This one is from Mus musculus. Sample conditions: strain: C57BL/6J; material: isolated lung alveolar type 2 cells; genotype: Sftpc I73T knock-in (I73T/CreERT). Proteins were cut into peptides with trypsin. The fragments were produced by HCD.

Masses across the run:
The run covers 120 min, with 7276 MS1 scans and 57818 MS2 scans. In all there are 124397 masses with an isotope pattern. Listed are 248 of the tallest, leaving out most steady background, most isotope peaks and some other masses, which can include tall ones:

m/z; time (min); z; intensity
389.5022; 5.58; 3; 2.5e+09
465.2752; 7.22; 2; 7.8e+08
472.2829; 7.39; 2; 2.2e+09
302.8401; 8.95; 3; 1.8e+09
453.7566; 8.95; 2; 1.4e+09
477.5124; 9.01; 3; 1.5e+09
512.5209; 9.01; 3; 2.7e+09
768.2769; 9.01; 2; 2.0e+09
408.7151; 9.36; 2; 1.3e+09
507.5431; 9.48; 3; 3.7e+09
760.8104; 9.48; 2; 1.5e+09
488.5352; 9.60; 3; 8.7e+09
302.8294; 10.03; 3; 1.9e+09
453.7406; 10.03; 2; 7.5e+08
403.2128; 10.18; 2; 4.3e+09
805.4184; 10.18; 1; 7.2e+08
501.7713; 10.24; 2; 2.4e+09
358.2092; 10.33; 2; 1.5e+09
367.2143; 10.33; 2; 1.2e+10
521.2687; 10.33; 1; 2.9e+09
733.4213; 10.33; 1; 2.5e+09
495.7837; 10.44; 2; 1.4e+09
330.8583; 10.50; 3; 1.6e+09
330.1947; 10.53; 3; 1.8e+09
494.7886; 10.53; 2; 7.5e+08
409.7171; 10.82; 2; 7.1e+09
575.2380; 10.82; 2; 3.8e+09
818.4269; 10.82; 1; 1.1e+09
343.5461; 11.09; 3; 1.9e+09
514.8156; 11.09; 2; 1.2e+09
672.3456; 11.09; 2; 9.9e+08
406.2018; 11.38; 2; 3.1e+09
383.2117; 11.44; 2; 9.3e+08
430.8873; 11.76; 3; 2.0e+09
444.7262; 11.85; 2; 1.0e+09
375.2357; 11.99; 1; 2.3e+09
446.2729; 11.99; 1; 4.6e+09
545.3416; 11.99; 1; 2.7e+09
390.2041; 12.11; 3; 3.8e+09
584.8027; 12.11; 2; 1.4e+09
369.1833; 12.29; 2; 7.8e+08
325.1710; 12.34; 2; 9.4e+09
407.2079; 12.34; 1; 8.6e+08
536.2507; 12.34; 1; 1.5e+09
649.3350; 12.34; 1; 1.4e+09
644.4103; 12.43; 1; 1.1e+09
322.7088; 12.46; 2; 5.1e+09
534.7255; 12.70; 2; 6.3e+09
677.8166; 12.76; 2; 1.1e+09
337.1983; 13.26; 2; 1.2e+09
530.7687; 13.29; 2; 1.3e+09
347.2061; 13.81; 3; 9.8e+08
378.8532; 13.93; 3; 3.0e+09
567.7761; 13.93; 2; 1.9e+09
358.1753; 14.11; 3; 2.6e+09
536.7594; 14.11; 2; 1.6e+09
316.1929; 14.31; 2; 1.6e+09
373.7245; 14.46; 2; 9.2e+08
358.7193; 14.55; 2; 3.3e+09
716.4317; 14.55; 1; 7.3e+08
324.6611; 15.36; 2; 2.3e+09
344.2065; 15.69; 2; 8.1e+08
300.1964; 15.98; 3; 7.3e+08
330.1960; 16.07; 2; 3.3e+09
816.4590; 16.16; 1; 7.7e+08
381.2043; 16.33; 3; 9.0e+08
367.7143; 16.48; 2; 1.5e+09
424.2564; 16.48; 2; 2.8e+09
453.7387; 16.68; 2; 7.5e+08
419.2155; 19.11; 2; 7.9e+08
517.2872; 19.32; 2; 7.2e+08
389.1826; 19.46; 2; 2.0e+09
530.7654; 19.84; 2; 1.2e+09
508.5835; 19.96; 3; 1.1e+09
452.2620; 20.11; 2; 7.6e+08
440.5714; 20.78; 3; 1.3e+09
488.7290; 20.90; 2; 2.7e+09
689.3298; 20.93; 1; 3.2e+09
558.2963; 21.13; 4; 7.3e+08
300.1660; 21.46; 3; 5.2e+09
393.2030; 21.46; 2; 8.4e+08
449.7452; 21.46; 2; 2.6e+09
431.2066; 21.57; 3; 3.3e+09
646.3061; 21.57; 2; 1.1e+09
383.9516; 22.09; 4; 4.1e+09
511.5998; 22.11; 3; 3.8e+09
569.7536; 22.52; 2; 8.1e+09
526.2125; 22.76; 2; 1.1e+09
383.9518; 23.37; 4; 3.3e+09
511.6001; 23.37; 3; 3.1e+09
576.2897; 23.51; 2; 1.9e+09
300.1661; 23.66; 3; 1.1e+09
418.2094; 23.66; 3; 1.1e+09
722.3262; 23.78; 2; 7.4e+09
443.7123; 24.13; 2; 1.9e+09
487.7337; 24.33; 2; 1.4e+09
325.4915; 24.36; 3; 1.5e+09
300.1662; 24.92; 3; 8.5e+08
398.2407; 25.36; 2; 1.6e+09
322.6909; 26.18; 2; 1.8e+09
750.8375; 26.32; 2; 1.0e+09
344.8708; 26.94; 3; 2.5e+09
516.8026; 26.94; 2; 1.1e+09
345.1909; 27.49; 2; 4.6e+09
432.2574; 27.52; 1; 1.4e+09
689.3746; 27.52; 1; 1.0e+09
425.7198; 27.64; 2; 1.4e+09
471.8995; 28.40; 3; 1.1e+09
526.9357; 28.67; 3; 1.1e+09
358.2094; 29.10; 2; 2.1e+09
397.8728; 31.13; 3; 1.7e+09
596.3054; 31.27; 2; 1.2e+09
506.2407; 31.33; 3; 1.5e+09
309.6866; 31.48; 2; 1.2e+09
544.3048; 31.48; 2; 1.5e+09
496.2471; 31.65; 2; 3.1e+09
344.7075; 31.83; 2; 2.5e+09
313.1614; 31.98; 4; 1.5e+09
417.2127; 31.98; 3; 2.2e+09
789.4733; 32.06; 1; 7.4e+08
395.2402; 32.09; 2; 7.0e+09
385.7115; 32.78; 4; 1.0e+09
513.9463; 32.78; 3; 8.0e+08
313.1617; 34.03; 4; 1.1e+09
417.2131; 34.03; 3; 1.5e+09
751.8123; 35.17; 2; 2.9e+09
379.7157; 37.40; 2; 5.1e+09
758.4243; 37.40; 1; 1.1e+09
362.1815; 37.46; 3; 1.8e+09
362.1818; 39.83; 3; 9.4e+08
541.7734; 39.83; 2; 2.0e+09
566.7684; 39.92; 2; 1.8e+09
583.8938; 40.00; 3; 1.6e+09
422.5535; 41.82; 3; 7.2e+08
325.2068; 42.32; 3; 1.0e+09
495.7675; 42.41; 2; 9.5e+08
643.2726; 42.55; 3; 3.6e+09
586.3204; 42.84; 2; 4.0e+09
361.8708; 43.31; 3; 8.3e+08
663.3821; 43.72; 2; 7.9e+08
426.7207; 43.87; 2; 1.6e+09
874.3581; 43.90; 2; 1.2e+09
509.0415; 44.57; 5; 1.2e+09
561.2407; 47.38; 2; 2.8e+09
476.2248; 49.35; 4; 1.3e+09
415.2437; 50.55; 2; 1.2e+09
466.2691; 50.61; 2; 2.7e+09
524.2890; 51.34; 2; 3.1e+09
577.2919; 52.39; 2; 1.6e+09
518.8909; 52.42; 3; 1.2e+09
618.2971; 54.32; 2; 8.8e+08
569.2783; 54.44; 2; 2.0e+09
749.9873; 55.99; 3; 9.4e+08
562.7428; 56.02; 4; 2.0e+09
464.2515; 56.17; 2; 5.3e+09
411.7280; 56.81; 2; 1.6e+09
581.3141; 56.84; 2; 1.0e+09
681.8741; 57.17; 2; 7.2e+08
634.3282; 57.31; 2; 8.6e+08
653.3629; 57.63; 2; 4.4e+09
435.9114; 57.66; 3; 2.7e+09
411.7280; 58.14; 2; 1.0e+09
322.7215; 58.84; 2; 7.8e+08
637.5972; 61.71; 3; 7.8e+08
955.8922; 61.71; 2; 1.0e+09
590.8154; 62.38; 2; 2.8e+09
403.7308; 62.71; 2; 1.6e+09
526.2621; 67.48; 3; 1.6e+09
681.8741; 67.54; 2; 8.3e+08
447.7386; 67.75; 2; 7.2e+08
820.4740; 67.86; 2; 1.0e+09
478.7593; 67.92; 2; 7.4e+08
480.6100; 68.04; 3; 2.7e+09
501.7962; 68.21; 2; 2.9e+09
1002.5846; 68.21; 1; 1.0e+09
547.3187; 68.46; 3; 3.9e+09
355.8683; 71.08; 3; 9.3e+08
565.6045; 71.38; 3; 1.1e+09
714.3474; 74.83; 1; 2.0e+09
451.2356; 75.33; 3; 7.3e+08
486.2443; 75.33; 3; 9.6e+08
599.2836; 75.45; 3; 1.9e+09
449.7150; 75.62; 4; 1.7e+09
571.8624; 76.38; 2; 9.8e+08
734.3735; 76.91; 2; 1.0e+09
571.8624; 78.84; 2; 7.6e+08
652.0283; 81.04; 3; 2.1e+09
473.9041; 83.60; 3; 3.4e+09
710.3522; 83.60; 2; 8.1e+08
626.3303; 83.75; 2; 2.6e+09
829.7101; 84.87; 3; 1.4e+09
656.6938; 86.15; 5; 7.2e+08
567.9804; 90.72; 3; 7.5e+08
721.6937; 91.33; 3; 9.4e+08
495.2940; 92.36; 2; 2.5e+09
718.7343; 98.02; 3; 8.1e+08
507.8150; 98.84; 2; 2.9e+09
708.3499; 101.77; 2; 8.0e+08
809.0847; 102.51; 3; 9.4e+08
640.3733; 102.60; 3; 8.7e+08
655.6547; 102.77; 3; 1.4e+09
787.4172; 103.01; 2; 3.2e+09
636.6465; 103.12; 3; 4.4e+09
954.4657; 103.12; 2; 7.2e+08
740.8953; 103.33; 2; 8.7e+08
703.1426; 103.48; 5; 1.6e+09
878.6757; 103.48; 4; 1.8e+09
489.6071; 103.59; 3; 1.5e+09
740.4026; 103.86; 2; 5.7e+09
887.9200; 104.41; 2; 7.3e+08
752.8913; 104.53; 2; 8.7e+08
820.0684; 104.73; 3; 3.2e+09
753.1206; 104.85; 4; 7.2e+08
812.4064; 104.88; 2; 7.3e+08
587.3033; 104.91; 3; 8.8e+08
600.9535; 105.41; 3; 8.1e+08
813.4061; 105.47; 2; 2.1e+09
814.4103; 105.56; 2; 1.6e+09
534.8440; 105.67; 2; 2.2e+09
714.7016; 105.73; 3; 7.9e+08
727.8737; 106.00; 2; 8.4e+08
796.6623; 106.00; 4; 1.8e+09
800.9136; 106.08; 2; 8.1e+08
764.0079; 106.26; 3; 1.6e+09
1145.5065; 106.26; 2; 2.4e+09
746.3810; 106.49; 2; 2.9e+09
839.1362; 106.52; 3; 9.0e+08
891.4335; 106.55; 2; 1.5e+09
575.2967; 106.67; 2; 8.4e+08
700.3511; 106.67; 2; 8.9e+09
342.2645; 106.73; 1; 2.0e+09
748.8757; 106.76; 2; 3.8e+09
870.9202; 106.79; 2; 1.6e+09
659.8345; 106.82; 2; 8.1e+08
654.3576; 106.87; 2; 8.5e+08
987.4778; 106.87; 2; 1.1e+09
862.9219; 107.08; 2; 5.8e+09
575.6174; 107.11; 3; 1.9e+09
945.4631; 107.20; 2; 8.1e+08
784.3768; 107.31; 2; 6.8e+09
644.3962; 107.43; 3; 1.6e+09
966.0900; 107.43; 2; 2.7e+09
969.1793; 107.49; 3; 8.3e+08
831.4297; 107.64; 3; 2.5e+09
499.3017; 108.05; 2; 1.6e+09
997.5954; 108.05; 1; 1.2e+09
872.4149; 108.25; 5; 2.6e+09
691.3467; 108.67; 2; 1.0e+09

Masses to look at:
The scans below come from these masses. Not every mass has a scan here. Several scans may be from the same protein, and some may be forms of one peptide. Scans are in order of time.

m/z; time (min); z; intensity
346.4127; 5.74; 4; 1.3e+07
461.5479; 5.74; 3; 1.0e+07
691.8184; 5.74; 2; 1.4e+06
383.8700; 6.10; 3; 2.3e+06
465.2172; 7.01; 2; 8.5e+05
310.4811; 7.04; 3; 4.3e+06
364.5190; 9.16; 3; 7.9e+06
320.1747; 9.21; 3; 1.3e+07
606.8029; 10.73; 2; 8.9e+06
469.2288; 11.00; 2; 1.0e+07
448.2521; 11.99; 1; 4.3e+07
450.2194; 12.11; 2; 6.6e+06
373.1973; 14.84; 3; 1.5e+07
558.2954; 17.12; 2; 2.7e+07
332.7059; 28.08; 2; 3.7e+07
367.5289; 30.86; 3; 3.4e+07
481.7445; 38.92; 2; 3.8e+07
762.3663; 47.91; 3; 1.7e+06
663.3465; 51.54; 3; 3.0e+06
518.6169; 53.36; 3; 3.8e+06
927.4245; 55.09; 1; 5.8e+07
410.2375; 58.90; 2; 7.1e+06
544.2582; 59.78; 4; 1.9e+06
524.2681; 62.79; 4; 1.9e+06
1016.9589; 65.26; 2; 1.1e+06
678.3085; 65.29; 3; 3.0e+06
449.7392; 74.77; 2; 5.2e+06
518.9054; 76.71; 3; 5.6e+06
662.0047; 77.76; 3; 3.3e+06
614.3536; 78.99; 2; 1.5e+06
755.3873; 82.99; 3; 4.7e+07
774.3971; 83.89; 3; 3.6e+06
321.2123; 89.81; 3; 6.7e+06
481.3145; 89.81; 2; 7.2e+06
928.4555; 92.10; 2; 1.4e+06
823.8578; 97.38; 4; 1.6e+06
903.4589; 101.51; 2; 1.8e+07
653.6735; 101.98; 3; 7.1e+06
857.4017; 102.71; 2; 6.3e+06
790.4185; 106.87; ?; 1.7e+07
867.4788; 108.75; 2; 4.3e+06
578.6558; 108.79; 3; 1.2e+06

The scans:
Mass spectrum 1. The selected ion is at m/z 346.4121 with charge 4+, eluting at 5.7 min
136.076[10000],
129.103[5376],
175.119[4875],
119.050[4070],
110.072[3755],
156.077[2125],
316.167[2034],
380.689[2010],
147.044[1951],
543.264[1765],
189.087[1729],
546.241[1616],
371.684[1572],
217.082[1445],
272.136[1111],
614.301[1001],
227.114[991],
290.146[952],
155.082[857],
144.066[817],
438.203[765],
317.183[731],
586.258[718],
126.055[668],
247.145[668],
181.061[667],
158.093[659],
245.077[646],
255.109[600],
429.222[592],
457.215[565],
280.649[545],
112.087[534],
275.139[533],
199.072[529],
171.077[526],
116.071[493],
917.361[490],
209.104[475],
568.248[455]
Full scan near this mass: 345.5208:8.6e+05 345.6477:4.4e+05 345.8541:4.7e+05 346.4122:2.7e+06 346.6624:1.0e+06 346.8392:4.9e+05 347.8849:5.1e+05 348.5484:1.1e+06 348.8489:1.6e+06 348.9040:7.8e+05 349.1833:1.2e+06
Candidate: YKSEDEANRDR
Posterior probability: 90%
Ions assigned:
- imm. R-NH3, 112.087
- imm. Y, 136.076
- y1-NH3, 158.093
- y1, 175.119
- SE-CO internal, 189.087
- SE-H2O internal, 199.072
- SE internal, 217.082
- ED internal, 245.077
- y2-H2O, 272.136
- b2-NH3, 275.139
- y4^2, 280.649
- y2, 290.146
- y5^2, 316.167
- y6-H2O^2, 371.684
- y6^2, 380.689
- y3-NH3, 429.222
- y7^2, 438.203
- ANRD internal, 457.215
- y4-NH3, 543.264
- y9^2, 546.241
- y5-NH3, 614.301

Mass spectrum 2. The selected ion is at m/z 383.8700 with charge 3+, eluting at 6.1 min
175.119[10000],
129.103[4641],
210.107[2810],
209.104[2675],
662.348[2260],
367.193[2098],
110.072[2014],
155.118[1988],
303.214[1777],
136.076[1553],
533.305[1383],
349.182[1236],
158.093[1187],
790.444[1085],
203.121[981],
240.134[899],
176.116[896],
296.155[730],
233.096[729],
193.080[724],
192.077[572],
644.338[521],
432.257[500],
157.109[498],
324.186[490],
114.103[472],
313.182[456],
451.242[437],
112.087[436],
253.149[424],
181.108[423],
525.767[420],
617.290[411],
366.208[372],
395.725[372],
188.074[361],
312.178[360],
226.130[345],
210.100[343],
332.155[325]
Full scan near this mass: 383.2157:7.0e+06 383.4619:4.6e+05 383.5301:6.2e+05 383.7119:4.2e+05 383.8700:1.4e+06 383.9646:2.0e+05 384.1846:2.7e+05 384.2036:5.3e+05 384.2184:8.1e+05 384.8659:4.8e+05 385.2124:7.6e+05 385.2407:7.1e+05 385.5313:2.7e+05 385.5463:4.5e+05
Candidate: VMEKETEKR
Posterior probability: 99%
Ions assigned:
- imm. R-NH3, 112.087
- y1-H2O, 157.109
- y1-NH3, 158.093
- y1, 175.119
- a2, 203.121
- y2, 303.214
- y6^2, 395.725
- y3, 432.257
- y7-H2O^2, 451.242
- y8^2, 525.767
- y4, 533.305
- y5-H2O, 644.338
- y5, 662.348
- y6, 790.444

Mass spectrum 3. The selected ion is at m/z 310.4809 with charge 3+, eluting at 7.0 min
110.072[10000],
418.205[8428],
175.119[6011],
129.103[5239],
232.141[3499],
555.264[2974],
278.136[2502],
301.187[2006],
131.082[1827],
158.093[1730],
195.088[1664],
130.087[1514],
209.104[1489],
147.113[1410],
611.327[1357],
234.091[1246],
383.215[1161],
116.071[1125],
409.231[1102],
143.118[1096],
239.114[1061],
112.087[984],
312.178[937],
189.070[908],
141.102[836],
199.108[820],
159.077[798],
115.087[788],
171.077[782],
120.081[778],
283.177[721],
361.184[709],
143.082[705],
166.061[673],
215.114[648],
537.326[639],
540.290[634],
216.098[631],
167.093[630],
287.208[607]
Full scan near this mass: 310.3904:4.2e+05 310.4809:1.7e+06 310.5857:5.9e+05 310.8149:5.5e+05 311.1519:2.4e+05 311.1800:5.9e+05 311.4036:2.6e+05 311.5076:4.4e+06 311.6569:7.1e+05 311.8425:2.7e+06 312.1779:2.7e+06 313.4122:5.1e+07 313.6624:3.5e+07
Candidate: LC(cam)THGEGR
Posterior probability: 99%
Ions assigned:
- imm. H, 110.072
- imm. R-NH3, 112.087
- y1-NH3, 158.093
- HG-CO internal, 167.093
- y1, 175.119
- HG internal, 195.088
- y2-NH3, 215.114
- y2, 232.141
- TH internal, 239.114
- y5^2, 278.136
- y3, 361.184
- y4, 418.205
- y5, 555.264

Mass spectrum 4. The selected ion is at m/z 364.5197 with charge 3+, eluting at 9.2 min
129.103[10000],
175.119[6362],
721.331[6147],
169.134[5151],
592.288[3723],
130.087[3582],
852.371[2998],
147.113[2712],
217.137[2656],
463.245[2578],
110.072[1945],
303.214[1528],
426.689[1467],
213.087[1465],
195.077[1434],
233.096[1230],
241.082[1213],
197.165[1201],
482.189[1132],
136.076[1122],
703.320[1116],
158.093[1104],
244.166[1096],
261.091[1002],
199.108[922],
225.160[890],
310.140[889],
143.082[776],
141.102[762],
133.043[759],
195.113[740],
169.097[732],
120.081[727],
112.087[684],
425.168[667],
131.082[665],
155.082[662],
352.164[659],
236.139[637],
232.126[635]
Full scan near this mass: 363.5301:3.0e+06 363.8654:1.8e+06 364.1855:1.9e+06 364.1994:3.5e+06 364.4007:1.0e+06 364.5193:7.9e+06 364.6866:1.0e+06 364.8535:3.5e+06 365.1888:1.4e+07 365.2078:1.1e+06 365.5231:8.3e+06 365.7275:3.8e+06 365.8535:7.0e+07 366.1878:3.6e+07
Candidate: KLM(ox)E(-h2o)EC(cam)KR
Posterior probability: 90%
Ions assigned:
- imm. R-NH3, 112.087
- imm. C(cam), 133.043
- y1-NH3, 158.093
- y1, 175.119
- b3^2, 195.113
- b2-NH3, 225.160
- y3^2, 232.126
- y2, 303.214
- y5^2, 352.164
- y3, 463.245
- y4, 592.288
- y5, 703.320

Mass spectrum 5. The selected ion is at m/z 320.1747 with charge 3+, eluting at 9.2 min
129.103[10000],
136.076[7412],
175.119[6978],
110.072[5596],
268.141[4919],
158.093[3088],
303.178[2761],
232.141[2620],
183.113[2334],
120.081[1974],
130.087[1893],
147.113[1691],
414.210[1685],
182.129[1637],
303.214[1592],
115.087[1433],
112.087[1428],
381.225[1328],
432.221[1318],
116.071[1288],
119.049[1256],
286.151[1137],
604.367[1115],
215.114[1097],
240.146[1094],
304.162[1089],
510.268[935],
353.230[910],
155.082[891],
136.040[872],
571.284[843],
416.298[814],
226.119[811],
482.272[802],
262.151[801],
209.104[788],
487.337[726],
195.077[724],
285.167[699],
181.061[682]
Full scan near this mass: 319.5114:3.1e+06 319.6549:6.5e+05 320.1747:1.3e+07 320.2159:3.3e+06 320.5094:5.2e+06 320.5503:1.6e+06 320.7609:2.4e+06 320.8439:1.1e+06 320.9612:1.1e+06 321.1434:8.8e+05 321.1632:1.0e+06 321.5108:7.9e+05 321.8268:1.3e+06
Candidate: QRLEEAGR
Posterior probability: 99%
Ions assigned:
- imm. R-NH3, 112.087
- y1-NH3, 158.093
- y1, 175.119
- y2-NH3, 215.114
- y2, 232.141
- b2-NH3, 268.141
- b2, 285.167
- y3-NH3, 286.151
- y3, 303.178
- b3-NH3, 381.225
- y4-H2O, 414.210
- y4, 432.221
- b4-NH3, 510.268

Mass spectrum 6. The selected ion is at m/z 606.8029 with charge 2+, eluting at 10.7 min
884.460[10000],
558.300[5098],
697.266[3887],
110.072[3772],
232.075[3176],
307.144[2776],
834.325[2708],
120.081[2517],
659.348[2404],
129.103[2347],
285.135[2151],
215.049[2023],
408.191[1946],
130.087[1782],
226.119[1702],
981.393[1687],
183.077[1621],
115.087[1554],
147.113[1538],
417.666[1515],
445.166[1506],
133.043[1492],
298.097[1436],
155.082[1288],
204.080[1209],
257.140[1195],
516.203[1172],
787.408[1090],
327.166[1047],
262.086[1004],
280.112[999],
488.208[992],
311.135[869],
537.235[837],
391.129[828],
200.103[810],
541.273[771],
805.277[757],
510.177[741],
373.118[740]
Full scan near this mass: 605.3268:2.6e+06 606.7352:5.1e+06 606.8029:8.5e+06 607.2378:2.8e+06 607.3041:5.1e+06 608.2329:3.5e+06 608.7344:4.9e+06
Candidate: EAQPQTPSQAR
Posterior probability: 90%
Ions assigned:
- b2-H2O, 183.077
- b3-H2O, 311.135
- PQT internal, 327.166
- b4-H2O, 408.191
- b5-NH3, 537.235
- y5-NH3, 541.273
- y5, 558.300
- y6, 659.348
- y7, 787.408
- y8, 884.460

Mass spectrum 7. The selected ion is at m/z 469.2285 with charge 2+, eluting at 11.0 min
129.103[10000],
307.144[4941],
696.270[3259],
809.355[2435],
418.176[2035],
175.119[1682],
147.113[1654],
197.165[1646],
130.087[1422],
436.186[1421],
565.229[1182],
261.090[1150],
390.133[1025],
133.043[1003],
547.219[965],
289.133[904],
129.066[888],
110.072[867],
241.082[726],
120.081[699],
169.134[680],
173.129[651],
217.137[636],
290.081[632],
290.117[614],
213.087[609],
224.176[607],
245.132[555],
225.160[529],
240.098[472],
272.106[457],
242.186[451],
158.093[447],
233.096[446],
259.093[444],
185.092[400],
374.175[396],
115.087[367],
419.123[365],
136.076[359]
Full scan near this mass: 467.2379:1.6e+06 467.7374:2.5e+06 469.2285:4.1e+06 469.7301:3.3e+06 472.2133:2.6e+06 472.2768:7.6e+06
Candidate: KLMEEC(cam)K
Posterior probability: 99%
Ions assigned:
- y1-H2O, 129.103
- y1-NH3, 130.087
- imm. C(cam), 133.043
- y1, 147.113
- LM-CO internal, 217.137
- b2-H2O, 224.176
- b2-NH3, 225.160
- ME-CO internal, 233.096
- EE-H2O internal, 241.082
- b2, 242.186
- LM internal, 245.132
- EE internal, 259.093
- ME internal, 261.090
- y2-H2O, 289.133
- EC(cam) internal, 290.081
- y2-NH3, 290.117
- y2, 307.144
- LME internal, 374.175
- MEE internal, 390.133
- y3-H2O, 418.176
- EEC(cam) internal, 419.123
- y3, 436.186
- y4-H2O, 547.219
- y4, 565.229
- y5, 696.270
- y6, 809.355

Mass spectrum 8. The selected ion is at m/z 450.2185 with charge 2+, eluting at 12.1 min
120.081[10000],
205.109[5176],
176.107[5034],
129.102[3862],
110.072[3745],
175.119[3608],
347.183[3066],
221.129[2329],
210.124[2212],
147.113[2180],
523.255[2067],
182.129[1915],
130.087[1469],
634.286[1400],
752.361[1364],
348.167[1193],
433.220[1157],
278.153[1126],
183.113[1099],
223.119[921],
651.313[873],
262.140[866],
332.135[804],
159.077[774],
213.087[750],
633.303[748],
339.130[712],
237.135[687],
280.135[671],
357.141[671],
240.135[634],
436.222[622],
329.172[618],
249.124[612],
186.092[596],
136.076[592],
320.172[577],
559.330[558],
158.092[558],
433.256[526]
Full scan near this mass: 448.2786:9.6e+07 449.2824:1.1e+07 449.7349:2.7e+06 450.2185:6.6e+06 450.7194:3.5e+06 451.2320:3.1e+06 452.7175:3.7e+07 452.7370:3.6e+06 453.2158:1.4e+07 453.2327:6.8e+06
Candidate: FTQSGTMK
Posterior probability: 99%
Ions assigned:
- imm. F, 120.081
- y1-H2O, 129.102
- y1-NH3, 130.087
- y1, 147.113
- a2, 221.129
- b2, 249.124
- y2, 278.153
- y4, 436.222
- y5, 523.255
- y6-H2O, 633.303
- y6-NH3, 634.286
- y6, 651.313
- y7, 752.361

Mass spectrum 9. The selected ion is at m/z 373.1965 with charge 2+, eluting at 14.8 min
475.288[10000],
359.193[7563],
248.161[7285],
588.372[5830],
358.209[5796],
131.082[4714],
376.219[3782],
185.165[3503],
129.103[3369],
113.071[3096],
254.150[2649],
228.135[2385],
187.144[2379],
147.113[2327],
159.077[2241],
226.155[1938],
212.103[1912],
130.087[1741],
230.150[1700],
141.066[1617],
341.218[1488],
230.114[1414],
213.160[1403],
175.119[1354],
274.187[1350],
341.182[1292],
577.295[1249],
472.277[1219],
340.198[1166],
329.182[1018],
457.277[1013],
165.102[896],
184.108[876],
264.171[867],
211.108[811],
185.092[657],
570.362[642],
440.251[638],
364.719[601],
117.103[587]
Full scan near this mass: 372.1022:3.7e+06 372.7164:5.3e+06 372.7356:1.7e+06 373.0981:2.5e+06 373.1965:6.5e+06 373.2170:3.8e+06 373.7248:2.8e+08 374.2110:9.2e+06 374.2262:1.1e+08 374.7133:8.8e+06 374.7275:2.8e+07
Candidate: APSLSDR
Posterior probability: 30%
Not ruled out: other 70%
Ions assigned:
- y1, 175.119
- a3, 228.135
- y5, 577.295

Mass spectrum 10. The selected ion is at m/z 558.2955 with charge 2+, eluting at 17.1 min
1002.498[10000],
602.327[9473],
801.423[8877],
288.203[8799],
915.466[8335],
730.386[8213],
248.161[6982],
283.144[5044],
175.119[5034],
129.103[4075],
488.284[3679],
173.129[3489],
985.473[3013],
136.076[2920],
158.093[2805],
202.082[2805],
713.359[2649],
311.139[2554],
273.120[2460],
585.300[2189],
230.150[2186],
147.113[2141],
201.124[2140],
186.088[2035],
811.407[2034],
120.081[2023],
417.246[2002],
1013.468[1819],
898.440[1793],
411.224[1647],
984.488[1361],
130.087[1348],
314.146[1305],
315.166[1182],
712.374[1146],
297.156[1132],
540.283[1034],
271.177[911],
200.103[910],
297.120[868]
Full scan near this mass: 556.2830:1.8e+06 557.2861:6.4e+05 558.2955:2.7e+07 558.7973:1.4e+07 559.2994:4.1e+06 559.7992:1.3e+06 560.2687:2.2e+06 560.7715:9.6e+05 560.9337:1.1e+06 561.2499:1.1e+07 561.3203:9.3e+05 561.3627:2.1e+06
Candidate: ISNAQNAELR
Posterior probability: 99%
Ions assigned:
- y1-NH3, 158.093
- a2, 173.129
- y1, 175.119
- NA internal, 186.088
- AQ internal, 200.103
- b2, 201.124
- SN internal, 202.082
- y2-NH3, 271.177
- SNA internal, 273.120
- y2, 288.203
- b3-H2O, 297.156
- NAQ internal, 314.146
- b3, 315.166
- y3, 417.246
- y4, 488.284
- y5-NH3, 585.300
- y5, 602.327
- y6-H2O, 712.374
- y6-NH3, 713.359
- y6, 730.386
- y7, 801.423
- y8-NH3, 898.440
- y8, 915.466
- y9-H2O, 984.488
- y9-NH3, 985.473
- y9, 1002.498

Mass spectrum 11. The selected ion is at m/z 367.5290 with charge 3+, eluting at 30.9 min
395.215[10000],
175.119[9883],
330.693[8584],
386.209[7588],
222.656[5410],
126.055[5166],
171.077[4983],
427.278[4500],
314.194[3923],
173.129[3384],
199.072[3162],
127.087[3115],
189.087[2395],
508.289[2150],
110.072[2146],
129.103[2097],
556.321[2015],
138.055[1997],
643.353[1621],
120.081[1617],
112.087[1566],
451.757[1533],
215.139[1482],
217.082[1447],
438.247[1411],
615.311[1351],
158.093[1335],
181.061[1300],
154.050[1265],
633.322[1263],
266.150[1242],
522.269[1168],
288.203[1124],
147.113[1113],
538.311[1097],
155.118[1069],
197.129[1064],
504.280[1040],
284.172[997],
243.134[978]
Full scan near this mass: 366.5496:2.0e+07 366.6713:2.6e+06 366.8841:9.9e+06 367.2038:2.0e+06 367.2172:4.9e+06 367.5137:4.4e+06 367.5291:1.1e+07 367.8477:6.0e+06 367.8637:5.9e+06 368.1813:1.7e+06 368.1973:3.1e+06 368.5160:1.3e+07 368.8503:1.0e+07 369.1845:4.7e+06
Candidate: ES(-h2o)IESEIRR
Posterior probability: 50%
Not ruled out: E(-h2o)SIESEIRR 35%
These differ only in where the modification sits.
Ions assigned, assuming the first:
- imm. R-NH3, 112.087
- y1-NH3, 158.093
- a2, 171.077
- y1, 175.119
- b2-H2O, 181.061
- ES-CO internal, 189.087
- b2, 199.072
- IE-CO internal, 215.139
- ES internal, 217.082
- y3^2, 222.656
- IE internal, 243.134
- y2-NH3, 314.194
- y5^2, 330.693
- y6-H2O^2, 386.209
- y6^2, 395.215
- y3-NH3, 427.278
- y7^2, 451.757
- y4-NH3, 556.321
- y5-NH3, 643.353

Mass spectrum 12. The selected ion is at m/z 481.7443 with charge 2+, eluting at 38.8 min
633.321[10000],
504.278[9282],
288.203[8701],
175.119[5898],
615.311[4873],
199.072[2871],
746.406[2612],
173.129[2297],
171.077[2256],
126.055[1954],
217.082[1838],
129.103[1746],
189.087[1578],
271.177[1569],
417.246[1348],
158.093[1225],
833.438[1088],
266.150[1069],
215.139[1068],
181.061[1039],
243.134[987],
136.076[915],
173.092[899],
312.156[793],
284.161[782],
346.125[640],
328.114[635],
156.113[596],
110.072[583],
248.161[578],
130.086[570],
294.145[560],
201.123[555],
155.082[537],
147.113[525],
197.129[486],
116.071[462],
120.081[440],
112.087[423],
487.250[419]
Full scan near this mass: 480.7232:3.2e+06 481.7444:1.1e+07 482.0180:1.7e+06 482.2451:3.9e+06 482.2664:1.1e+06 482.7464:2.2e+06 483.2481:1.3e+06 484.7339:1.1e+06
Candidate: ESIESEIR
Posterior probability: 99%
Ions assigned:
- imm. R-NH3, 112.087
- y1-NH3, 158.093
- SI-CO internal, 173.129
- y1, 175.119
- a2, 189.087
- b2-H2O, 199.072
- SI internal, 201.123
- IE-CO internal, 215.139
- b2, 217.082
- IE internal, 243.134
- y2-NH3, 271.177
- y2, 288.203
- b3-H2O, 312.156
- ESE-H2O internal, 328.114
- ESE internal, 346.125
- y3, 417.246
- y4-NH3, 487.250
- y4, 504.278
- y5-H2O, 615.311
- y5, 633.321
- y6, 746.406
- y7, 833.438

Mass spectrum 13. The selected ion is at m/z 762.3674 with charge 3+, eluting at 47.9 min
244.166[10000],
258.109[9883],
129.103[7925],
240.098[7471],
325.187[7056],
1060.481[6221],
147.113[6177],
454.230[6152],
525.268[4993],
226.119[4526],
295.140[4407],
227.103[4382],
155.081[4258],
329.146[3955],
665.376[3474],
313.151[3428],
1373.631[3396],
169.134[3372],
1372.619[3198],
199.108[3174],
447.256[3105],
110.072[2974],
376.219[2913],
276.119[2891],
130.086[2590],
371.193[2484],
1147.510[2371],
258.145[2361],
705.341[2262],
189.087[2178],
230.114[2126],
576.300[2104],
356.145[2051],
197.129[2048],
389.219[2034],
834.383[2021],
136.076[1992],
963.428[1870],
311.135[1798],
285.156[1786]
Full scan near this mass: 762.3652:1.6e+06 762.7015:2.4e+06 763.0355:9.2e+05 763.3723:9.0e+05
Candidate: TSSIPVQEAPGASPEEEEATQK
Posterior probability: 99%
Ions assigned:
- y1-H2O, 129.103
- y1-NH3, 130.086
- y1, 147.113
- b2, 189.087
- APG internal, 226.119
- b3-H2O, 258.109
- y2-NH3, 258.145
- b3, 276.119
- QEA-H2O internal, 311.135
- PGAS internal, 313.151
- PVQ internal, 325.187
- QEA internal, 329.146
- PEE internal, 356.145
- b4-H2O, 371.193
- y3, 376.219
- y4, 447.256
- PVQE internal, 454.230
- PVQEA internal, 525.268
- y5, 576.300
- y6, 705.341
- y7, 834.383
- y8, 963.428
- y9, 1060.481
- y10, 1147.510
- y13, 1372.619
- y13 13C, 1373.631

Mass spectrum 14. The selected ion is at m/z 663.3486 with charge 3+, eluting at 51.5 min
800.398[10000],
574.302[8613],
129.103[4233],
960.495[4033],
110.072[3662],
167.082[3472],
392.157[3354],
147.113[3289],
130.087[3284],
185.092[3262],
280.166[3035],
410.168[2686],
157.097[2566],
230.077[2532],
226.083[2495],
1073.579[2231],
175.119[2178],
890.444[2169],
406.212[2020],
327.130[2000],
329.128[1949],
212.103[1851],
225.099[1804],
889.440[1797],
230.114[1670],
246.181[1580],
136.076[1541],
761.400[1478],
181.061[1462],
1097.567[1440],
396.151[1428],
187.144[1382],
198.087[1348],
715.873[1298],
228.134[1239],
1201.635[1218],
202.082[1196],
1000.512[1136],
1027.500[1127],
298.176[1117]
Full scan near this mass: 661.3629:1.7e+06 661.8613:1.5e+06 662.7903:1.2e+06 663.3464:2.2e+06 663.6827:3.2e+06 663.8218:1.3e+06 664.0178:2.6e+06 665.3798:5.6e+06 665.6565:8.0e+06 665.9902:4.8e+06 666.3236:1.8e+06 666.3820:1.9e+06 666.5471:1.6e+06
Candidate: QNTTLGATQLTERPAC(cam)VK
Posterior probability: 90%
Ions assigned:
- y1-H2O, 129.103
- y1-NH3, 130.087
- y1, 147.113
- GAT-H2O internal, 212.103
- b2-H2O, 225.099
- b2-NH3, 226.083
- GAT internal, 230.114
- y2, 246.181
- b3-NH3, 327.130
- PAC(cam) internal, 329.128
- y3, 406.212
- y5, 574.302
- y13^2, 715.873
- y8, 960.495
- y9, 1073.579
- y10, 1201.635

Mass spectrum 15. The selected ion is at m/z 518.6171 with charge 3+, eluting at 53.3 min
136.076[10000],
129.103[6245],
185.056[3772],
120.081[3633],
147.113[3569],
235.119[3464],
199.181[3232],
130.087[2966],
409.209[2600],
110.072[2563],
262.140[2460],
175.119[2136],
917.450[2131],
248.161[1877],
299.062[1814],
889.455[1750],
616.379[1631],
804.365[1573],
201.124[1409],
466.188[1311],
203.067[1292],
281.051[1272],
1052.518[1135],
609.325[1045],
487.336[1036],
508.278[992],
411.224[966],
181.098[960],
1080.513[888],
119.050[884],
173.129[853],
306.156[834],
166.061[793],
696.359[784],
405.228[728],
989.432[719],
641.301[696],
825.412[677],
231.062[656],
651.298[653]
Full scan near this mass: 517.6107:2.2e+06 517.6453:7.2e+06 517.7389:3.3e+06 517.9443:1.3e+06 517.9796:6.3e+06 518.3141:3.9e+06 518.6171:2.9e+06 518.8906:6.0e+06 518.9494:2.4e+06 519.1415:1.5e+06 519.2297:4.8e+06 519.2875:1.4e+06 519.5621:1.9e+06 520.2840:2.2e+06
Candidate: (carb)-GAFNSKQLLYLEK
Posterior probability: 35%
Not ruled out: LIGDRPNTYIYTK 30%; other 35%
Ions assigned, assuming the first:
- imm. F, 120.081
- y1-H2O, 129.103
- y1-NH3, 130.087
- imm. Y, 136.076
- y1, 147.113
- b8, 889.455

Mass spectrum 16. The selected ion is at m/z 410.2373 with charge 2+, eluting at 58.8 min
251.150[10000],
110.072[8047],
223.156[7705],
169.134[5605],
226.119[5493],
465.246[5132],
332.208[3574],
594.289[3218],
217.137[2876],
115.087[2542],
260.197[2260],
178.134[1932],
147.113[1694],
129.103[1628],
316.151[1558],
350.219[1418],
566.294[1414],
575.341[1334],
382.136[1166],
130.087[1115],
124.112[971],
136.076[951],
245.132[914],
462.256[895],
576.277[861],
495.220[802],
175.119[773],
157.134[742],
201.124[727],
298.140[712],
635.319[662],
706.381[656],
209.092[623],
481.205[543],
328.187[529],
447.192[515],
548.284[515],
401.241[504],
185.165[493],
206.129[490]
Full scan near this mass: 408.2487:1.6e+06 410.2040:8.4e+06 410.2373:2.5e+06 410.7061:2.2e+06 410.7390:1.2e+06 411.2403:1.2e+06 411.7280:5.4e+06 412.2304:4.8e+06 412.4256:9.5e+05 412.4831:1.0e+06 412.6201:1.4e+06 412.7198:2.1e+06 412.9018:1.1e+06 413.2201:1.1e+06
Candidate: LMISDIK
Posterior probability: 90%
Ions assigned:
- y1-H2O, 129.103
- y1-NH3, 130.087
- y1, 147.113
- a2, 217.137
- b2, 245.132
- y2, 260.197
- y4, 462.256
- y5, 575.341
- y6, 706.381

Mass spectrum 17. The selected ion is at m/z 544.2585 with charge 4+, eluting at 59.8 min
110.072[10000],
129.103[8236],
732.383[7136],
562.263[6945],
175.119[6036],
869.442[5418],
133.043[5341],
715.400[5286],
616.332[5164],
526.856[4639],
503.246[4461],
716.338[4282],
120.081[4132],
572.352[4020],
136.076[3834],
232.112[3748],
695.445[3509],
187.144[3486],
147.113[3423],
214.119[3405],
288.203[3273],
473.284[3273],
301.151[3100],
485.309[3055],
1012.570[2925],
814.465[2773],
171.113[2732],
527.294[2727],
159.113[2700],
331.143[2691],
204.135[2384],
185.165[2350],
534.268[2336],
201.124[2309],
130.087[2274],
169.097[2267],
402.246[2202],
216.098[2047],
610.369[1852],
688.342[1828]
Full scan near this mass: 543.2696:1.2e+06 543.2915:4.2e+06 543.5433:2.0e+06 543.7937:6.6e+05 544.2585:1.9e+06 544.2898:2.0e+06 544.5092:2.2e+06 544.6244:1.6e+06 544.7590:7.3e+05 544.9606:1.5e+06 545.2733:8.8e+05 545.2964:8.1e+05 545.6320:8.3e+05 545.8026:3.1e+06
Candidate: FREEPGC(cam)C(cam)VAVHC(cam)VAGLGR
Posterior probability: 90%
Ions assigned:
- imm. H, 110.072
- imm. F, 120.081
- imm. C(cam), 133.043
- y1, 175.119
- C(cam)VA internal, 331.143
- y4, 402.246
- y5, 473.284
- a4, 534.268
- b4, 562.263
- y6, 572.352
- a6, 688.342
- b6, 716.338
- y7, 732.383
- y8, 869.442

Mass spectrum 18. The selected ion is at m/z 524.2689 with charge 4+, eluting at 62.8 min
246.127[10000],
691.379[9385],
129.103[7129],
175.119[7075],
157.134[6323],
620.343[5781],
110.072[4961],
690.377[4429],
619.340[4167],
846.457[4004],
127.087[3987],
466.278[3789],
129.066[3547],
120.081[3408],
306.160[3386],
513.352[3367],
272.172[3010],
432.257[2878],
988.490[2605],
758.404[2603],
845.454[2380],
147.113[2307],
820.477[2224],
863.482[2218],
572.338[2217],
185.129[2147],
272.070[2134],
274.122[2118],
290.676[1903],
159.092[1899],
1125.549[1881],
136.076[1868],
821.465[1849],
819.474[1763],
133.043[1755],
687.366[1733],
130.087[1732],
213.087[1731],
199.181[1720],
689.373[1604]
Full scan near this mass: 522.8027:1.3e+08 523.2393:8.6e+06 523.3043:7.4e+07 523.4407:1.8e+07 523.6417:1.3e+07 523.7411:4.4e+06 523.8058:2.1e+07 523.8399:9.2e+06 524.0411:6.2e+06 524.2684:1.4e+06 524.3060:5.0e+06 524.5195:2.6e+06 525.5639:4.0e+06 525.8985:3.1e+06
Candidate: C(cam)IVAPDTVIHC(cam)EGEPIKR
Posterior probability: 90%
Ions assigned:
- imm. H, 110.072
- a1, 133.043
- y1, 175.119
- a2, 246.127
- b2, 274.122
- y4, 513.352
- y8, 988.490
- y9, 1125.549

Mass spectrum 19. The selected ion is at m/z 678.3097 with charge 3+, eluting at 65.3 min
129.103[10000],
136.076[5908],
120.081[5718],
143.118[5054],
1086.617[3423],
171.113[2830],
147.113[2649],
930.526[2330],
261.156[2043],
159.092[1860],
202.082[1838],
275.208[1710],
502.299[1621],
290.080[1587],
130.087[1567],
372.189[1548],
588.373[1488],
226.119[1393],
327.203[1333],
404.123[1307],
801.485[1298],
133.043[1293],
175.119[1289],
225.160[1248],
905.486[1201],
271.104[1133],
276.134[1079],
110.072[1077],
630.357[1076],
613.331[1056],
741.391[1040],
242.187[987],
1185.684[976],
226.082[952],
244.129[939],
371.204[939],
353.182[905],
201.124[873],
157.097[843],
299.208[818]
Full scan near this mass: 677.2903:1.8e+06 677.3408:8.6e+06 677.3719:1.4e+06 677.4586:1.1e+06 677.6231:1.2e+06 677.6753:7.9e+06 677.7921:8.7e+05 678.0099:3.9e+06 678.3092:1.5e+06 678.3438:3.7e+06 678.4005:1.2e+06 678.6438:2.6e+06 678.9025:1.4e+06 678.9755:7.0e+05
Candidate: NSSVC(cam)ENSSYFQQLQNK
Posterior probability: 90%
Ions assigned:
- imm. F, 120.081
- y1-H2O, 129.103
- y1-NH3, 130.087
- imm. C(cam), 133.043
- imm. Y, 136.076
- y1, 147.113
- b2, 202.082
- y2-NH3, 244.129
- y2, 261.156
- b3-H2O, 271.104
- y3-H2O, 371.204
- y3-NH3, 372.189
- C(cam)EN internal, 404.123
- y4, 502.299
- y5-NH3, 613.331
- y5, 630.357
- y6-NH3, 741.391
- y7, 905.486

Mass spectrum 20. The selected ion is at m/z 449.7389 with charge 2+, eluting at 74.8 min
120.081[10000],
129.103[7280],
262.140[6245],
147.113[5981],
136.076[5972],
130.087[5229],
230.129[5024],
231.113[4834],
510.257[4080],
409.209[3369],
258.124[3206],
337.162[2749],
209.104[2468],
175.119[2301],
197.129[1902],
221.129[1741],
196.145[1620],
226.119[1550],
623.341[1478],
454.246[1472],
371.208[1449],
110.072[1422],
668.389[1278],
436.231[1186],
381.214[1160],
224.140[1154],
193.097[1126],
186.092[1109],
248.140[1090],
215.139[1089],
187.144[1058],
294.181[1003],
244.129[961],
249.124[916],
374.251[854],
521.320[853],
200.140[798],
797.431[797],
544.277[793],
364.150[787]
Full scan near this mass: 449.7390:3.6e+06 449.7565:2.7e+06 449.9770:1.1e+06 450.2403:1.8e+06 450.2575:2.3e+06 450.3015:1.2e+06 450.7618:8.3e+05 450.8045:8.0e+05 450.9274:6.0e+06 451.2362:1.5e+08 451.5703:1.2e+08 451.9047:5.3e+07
Candidate: QFLTFDK
Posterior probability: 99%
Ions assigned:
- imm. F, 120.081
- y1-H2O, 129.103
- y1-NH3, 130.087
- y1, 147.113
- LT-CO internal, 187.144
- LT-H2O internal, 197.129
- LT internal, 215.139
- TF-CO internal, 221.129
- TF-H2O internal, 231.113
- y2-H2O, 244.129
- a2, 248.140
- TF internal, 249.124
- b2-H2O, 258.124
- y2, 262.140
- TFD internal, 364.150
- b3-H2O, 371.208
- y3, 409.209
- y4, 510.257
- y5, 623.341

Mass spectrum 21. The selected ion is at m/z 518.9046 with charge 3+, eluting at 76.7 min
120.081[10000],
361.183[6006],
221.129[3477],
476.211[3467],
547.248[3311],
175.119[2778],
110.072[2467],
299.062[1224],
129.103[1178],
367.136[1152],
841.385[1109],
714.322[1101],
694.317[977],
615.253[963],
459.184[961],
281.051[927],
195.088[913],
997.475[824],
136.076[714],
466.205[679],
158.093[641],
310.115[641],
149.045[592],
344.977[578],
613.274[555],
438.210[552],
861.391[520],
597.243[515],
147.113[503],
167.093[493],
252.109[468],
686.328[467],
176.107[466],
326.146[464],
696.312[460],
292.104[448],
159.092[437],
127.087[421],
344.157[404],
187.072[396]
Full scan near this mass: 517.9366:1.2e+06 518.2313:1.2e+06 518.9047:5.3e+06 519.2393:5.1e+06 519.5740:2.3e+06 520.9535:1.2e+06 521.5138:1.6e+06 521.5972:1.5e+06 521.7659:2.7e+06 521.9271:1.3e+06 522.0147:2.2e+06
Candidate: TFDGHGVFFAN(deam)GER
Posterior probability: 99%
Ions assigned:
- imm. H, 110.072
- imm. F, 120.081
- y1-NH3, 158.093
- GH-CO internal, 167.093
- y1, 175.119
- AN(deam) internal, 187.072
- GH internal, 195.088
- a2, 221.129
- GHG internal, 252.109
- DGH internal, 310.115
- y3-NH3, 344.157
- y3, 361.183
- DGHG internal, 367.136
- y4-NH3, 459.184
- y4, 476.211
- y5, 547.248
- b6-H2O, 597.243
- b6, 615.253
- a7, 686.328
- y6, 694.317
- b7-H2O, 696.312
- b7, 714.322
- y7, 841.385
- b8, 861.391
- y9, 997.475

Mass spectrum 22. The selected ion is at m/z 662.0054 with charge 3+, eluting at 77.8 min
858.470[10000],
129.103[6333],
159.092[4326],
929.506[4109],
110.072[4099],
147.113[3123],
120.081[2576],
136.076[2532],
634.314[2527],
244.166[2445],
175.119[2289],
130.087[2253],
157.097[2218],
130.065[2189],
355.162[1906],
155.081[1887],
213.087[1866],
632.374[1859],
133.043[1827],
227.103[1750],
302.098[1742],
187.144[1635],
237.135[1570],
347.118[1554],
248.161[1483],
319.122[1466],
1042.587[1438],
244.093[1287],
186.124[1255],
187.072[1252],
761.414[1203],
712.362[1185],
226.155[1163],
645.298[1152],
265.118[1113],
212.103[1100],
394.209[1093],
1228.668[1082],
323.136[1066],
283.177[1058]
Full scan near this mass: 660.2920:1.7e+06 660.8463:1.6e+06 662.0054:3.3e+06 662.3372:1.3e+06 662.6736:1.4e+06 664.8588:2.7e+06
Candidate: VGEGPGVC(cam)WLAPEQTAGKK
Posterior probability: 90%
Ions assigned:
- a2, 129.103
- y1-NH3, 130.087
- imm. C(cam), 133.043
- y1, 147.113
- GP internal, 155.081
- b2, 157.097
- imm. W, 159.092
- GK internal, 186.124
- GE internal, 187.072
- GPG internal, 212.103
- PE internal, 227.103
- GEG internal, 244.093
- C(cam)W-CO internal, 319.122
- C(cam)W internal, 347.118
- PEQ internal, 355.162
- y6, 632.374
- y7, 761.414
- y8, 858.470
- y9, 929.506
- y10, 1042.587
- y11, 1228.668

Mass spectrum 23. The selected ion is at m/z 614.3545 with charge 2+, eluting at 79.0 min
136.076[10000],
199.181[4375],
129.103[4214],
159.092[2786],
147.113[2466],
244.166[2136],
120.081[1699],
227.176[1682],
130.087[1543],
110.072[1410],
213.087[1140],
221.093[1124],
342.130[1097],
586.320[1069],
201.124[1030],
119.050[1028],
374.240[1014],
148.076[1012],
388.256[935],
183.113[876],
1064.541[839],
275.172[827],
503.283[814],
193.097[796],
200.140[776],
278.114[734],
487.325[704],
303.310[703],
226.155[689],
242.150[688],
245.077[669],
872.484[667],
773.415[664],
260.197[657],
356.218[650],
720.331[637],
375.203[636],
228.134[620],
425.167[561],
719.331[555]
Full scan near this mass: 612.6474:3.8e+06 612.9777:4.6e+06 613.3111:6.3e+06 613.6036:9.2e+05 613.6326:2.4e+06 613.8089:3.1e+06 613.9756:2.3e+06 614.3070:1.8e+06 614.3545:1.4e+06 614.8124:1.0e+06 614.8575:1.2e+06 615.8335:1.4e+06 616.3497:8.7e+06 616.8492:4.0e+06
Candidate: LIEVNGVDLAGK
Posterior probability: 99%
Ions assigned:
- y1-H2O, 129.103
- y1-NH3, 130.087
- y1, 147.113
- a2, 199.181
- b2, 227.176
- LAG internal, 242.150
- y3, 275.172
- b3, 356.218
- y4, 388.256
- y5, 503.283
- y8, 773.415
- y9, 872.484

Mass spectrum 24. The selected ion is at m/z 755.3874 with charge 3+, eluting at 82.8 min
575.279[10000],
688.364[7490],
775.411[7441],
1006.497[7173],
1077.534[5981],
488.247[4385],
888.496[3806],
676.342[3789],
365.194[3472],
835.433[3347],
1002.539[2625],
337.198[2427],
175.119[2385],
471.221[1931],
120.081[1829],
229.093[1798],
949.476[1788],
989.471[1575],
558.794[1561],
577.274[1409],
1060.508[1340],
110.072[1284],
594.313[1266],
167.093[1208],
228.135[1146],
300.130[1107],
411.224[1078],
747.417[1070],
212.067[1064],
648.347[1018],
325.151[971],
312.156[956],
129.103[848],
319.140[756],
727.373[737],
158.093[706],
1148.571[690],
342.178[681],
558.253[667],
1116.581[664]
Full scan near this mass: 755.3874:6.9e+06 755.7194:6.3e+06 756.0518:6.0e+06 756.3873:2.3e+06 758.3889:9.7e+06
Candidate: VAGHPDVVINNAAGNFISPSER
Posterior probability: 99%
Ions assigned:
- imm. H, 110.072
- imm. F, 120.081
- y1-NH3, 158.093
- y1, 175.119
- b3, 228.135
- NN internal, 229.093
- NNA internal, 300.130
- PDV internal, 312.156
- GNF internal, 319.140
- a4, 337.198
- INN internal, 342.178
- b4, 365.194
- PDVV internal, 411.224
- y4-NH3, 471.221
- y4, 488.247
- y5-NH3, 558.253
- b11^2, 558.794
- y5, 575.279
- b6, 577.274
- b12^2, 594.313
- a7, 648.347
- b7, 676.342
- y6, 688.364
- a8, 747.417
- b8, 775.411
- y7, 835.433
- b9, 888.496
- y8, 949.476
- y9-NH3, 989.471
- b10, 1002.539
- y9, 1006.497
- y10-NH3, 1060.508
- y10, 1077.534
- b11, 1116.581
- y11, 1148.571

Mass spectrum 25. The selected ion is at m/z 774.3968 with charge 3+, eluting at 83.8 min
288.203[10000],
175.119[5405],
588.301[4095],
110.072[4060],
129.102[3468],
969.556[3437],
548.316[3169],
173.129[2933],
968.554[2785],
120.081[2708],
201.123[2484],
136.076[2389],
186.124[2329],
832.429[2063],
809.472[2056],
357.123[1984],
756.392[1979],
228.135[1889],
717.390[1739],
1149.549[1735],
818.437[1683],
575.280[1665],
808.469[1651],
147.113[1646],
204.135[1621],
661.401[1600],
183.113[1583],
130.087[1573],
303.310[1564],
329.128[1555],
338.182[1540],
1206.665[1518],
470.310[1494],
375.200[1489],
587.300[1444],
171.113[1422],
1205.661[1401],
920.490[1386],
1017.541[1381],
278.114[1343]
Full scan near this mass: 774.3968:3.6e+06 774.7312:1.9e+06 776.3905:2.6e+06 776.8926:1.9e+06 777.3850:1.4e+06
Candidate: VAGH(cam)PDVVINNAAGNFISPSER
Posterior probability: 30%
Not ruled out: (cam)-VAGHPDVVINNAAGNFISPSER 5%; other 65%
These differ only in where the modification sits.
Ions assigned, assuming the first:
- imm. H, 110.072
- imm. F, 120.081
- b2, 171.113
- y1, 175.119
- b3, 228.135
- y5, 575.280
- b11^2, 587.300
- b8, 832.429

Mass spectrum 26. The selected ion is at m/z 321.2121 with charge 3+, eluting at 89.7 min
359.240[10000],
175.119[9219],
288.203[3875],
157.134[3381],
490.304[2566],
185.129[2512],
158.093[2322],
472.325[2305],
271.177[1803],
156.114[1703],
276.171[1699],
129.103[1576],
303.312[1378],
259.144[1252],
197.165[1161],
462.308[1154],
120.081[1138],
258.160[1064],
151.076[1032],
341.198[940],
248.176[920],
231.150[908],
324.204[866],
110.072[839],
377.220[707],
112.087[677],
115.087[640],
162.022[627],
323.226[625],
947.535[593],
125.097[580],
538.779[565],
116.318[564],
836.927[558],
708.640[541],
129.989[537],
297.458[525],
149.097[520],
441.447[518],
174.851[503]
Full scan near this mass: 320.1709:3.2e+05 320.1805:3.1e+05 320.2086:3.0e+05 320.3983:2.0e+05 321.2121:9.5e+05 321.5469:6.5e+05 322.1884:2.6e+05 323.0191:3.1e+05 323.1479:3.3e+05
Candidate: KFTLLALR
Posterior probability: 99%
Ions assigned:
- imm. R-NH3, 112.087
- imm. F, 120.081
- LA-CO internal, 157.134
- y1-NH3, 158.093
- y1, 175.119
- LA internal, 185.129
- a2, 248.176
- b2-H2O, 258.160
- b2-NH3, 259.144
- y2-NH3, 271.177
- b2, 276.171
- y2, 288.203
- y3, 359.240
- b3, 377.220
- a4, 462.308
- y4, 472.325
- b4, 490.304

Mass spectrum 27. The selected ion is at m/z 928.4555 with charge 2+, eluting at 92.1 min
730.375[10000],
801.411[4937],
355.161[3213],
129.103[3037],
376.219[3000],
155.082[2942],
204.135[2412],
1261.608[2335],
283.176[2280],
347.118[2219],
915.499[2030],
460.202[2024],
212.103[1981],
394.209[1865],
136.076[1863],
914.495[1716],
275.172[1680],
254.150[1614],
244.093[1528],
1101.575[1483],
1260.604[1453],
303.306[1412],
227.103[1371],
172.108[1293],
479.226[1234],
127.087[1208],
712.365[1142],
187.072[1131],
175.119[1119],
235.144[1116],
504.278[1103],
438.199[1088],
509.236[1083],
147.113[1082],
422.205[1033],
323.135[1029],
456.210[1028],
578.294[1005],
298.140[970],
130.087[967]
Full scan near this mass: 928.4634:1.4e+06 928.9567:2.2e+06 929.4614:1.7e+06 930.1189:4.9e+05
Compared with scan 22, this peptide measures about 128.10 Da lighter. The peaks in common include that scan's y1. Moved by the same mass: that scan's y6 to 504.278 (y5 here), y8 to 730.375 (y7 here), y9 to 801.411 (y8 here), y10 to 914.495 (y9 here).
Candidate: VGEGPGVC(cam)WLAPEQTAGK
Posterior probability: 99%
Ions assigned:
- GP-CO internal, 127.087
- a2, 129.103
- y1-NH3, 130.087
- y1, 147.113
- GP internal, 155.082
- GE internal, 187.072
- y2, 204.135
- GPG internal, 212.103
- PE internal, 227.103
- GEG internal, 244.093
- PGV internal, 254.150
- y3, 275.172
- APE internal, 298.140
- C(cam)W internal, 347.118
- PEQ internal, 355.161
- y4, 376.219
- b5-H2O, 422.205
- PEQT internal, 456.210
- C(cam)WL internal, 460.202
- b6-H2O, 479.226
- y5, 504.278
- b7-H2O, 578.294
- y7-H2O, 712.365
- y7, 730.375
- y8, 801.411
- y9, 914.495
- y11, 1260.604

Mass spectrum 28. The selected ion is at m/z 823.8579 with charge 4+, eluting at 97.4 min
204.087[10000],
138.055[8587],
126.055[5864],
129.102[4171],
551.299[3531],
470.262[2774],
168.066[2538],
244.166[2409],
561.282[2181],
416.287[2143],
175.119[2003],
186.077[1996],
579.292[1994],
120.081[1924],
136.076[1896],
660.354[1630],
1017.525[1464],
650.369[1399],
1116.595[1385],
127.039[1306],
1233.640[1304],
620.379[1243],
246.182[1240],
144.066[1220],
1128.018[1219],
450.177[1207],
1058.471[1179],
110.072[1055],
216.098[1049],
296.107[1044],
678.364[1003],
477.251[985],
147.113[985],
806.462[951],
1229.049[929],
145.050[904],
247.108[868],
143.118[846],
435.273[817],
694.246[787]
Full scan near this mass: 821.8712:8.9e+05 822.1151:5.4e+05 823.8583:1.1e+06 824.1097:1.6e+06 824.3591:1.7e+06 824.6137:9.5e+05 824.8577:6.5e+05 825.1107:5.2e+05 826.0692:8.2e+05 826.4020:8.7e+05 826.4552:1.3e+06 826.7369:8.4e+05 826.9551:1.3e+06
Candidate: not identified

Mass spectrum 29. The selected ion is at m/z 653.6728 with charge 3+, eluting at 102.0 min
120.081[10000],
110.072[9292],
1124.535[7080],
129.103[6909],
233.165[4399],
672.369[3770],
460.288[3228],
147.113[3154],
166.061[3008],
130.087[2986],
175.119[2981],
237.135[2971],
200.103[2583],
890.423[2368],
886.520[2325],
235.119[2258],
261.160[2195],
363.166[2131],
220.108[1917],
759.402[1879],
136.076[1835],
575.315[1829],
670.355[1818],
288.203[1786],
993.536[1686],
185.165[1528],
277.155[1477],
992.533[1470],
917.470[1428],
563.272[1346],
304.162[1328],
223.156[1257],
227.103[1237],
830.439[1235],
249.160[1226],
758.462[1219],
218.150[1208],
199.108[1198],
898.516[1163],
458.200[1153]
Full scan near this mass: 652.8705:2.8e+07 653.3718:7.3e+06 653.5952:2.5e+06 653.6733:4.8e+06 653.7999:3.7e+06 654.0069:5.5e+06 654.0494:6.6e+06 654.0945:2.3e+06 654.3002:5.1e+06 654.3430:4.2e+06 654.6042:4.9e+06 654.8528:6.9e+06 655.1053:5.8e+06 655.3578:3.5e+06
Candidate: IFAQYLVPHNLETEER
Posterior probability: 90%
Ions assigned:
- imm. H, 110.072
- imm. F, 120.081
- imm. Y, 136.076
- y1, 175.119
- a2, 233.165
- b2, 261.160
- y2, 304.162
- AQY internal, 363.166
- y7, 890.423
- y9, 1124.535
Probably co-isolated: KVTSVVFHPSQELVFSASPDATIR (4+, m/z 654.60): y2 288.203, y4 460.288, y5 575.315, y6 672.369, y7 759.402, y8 830.439, b8 898.516, y9 917.470

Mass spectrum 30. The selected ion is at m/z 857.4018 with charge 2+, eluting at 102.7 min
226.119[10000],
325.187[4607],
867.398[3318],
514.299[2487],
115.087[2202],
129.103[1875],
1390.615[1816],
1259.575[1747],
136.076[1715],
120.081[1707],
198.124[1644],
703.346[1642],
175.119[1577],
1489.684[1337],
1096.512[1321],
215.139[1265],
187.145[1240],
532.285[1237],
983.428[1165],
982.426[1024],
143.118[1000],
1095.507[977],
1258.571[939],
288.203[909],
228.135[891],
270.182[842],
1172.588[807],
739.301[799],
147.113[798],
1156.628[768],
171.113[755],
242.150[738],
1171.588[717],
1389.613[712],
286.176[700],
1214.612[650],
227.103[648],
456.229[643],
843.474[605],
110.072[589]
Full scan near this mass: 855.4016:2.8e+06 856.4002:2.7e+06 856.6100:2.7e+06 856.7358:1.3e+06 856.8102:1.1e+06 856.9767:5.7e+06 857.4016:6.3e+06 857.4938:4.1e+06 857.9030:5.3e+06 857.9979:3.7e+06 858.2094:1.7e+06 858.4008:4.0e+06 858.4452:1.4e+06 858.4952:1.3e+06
Candidate: PQVMYLDGYDRDNK
Posterior probability: 99%
Ions assigned:
- y1-H2O, 129.103
- imm. Y, 136.076
- y1, 147.113
- a2, 198.124
- b2, 226.119
- QV internal, 228.135
- b3, 325.187
- b4, 456.229
- y4, 532.285
- y7, 867.398
- y8, 982.426
- y8 13C, 983.428
- y9, 1095.507
- y9 13C, 1096.512
- y10, 1258.571
- y11, 1389.613

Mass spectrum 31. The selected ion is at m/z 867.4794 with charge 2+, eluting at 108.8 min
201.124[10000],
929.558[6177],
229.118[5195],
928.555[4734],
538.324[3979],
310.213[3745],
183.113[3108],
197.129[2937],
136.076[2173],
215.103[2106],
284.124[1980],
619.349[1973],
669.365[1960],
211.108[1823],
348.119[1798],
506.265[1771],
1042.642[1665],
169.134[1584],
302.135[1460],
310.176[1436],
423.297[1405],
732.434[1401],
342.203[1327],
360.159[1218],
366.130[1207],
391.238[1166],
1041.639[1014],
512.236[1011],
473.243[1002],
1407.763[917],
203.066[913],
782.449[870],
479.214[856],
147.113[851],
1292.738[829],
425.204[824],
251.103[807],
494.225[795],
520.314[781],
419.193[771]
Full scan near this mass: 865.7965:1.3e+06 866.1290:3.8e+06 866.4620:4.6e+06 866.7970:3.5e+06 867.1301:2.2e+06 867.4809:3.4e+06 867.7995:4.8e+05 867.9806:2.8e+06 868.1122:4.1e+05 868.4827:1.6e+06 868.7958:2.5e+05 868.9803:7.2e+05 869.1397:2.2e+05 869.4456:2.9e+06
Candidate: EVVDSYLPVILDMIK
Posterior probability: 99%
Ions assigned:
- imm. Y, 136.076
- y1, 147.113
- PV-CO internal, 169.134
- PV internal, 197.129
- a2, 201.124
- DS internal, 203.066
- b2-H2O, 211.108
- VD internal, 215.103
- b2, 229.118
- SY internal, 251.103
- VDS-H2O internal, 284.124
- VDS internal, 302.135
- b3-H2O, 310.176
- LPV internal, 310.213
- ILD internal, 342.203
- DSY-H2O internal, 348.119
- LDM internal, 360.159
- DSY internal, 366.130
- y3, 391.238
- LPVI internal, 423.297
- b4-H2O, 425.204
- ILDM internal, 473.243
- DSYL internal, 479.214
- y4, 506.265
- b5-H2O, 512.236
- PVILD internal, 538.324
- y5, 619.349
- PVILDM internal, 669.365
- y6, 732.434
- y8, 928.555
- y9, 1041.639

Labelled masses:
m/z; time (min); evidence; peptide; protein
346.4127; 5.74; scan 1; YKSEDEANRDR; Hspa2
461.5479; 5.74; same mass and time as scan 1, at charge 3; YKSEDEANRDR; Hspa2
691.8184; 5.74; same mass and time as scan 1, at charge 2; YKSEDEANRDR; Hspa2
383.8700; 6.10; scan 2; VMEKETEKR; Erlin1
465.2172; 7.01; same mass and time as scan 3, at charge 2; LC(cam)THGEGR; Efhc1
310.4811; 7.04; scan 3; LC(cam)THGEGR; Efhc1
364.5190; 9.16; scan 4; KLM(ox)E(-h2o)EC(cam)KR; Vapa
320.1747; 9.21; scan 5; QRLEEAGR; Adprh
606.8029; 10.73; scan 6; EAQPQTPSQAR; Sarg
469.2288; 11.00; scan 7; KLMEEC(cam)K; Vapa
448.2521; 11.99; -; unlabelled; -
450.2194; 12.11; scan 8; FTQSGTMK; Ctcf (or a close relative)
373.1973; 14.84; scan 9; APSLSDR (only a guess); Cyp2s1, if the peptide is right
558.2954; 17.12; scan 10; ISNAQNAELR; Rnpep
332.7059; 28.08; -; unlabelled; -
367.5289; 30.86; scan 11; ES(-h2o)IESEIRR (site uncertain); Vcp
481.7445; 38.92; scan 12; ESIESEIR; Vcp
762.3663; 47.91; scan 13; TSSIPVQEAPGASPEEEEATQK; Uncharacterized protein C6orf132 homolog (Q91Z58)
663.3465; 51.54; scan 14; QNTTLGATQLTERPAC(cam)VK; Pi4ka
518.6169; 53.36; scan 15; (carb)-GAFNSKQLLYLEK (only a guess); Ptp4a2 (or a close relative), if the peptide is right
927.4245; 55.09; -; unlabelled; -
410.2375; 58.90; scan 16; LMISDIK; Bpifb1
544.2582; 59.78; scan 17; FREEPGC(cam)C(cam)VAVHC(cam)VAGLGR; Ptp4a2
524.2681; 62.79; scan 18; C(cam)IVAPDTVIHC(cam)EGEPIKR; Vcp
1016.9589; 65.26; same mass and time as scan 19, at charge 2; NSSVC(cam)ENSSYFQQLQNK; Nt5c3b
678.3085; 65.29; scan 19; NSSVC(cam)ENSSYFQQLQNK; Nt5c3b
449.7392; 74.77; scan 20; QFLTFDK; Efhc1
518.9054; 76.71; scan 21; TFDGHGVFFAN(deam)GER; Cyp2s1
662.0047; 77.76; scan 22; VGEGPGVC(cam)WLAPEQTAGKK; Rnpep
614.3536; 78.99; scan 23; LIEVNGVDLAGK; Pard3
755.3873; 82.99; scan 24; VAGHPDVVINNAAGNFISPSER; Decr1
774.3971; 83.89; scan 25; VAGH(cam)PDVVINNAAGNFISPSER (only a guess); Decr1, if the peptide is right
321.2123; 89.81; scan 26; KFTLLALR; Cyp2s1
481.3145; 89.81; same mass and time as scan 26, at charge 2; KFTLLALR; Cyp2s1
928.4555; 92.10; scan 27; VGEGPGVC(cam)WLAPEQTAGK; Rnpep
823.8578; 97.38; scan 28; unlabelled; -
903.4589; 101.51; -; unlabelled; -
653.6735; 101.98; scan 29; IFAQYLVPHNLETEER; Pds5a
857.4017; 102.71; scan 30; PQVMYLDGYDRDNK; Anp32a
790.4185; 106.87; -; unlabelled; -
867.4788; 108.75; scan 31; EVVDSYLPVILDMIK; Psap
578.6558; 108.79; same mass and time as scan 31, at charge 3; EVVDSYLPVILDMIK; Psap

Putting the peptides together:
- Scans 3 and 20: 2 peptides of EF-hand domain-containing protein 1 (Efhc1, Q9D9T8). These scans cover residues 234-240 and 629-636 of its 648 residues.
- Scans 4 and 7: 2 peptides of Vesicle-associated membrane protein-associated protein A (Vapa, Q9WV55). These scans cover residues 174-181 of its 249 residues.
- Scans 10, 22 and 27: 3 peptides of Aminopeptidase B (Rnpep, Q8VCT3). These scans cover residues 144-162 and 563-572 of its 650 residues.
- Scans 11, 12 and 18: 3 peptides of Transitional endoplasmic reticulum ATPase (Vcp, Q01853). These scans cover residues 174-191 and 701-709 of its 806 residues.
- Scans 21 and 26: 2 peptides of Cytochrome P450 2S1 (Cyp2s1, Q9DBX6). These scans cover residues 111-124 and 130-137 of its 501 residues. Scan 9 may belong here too.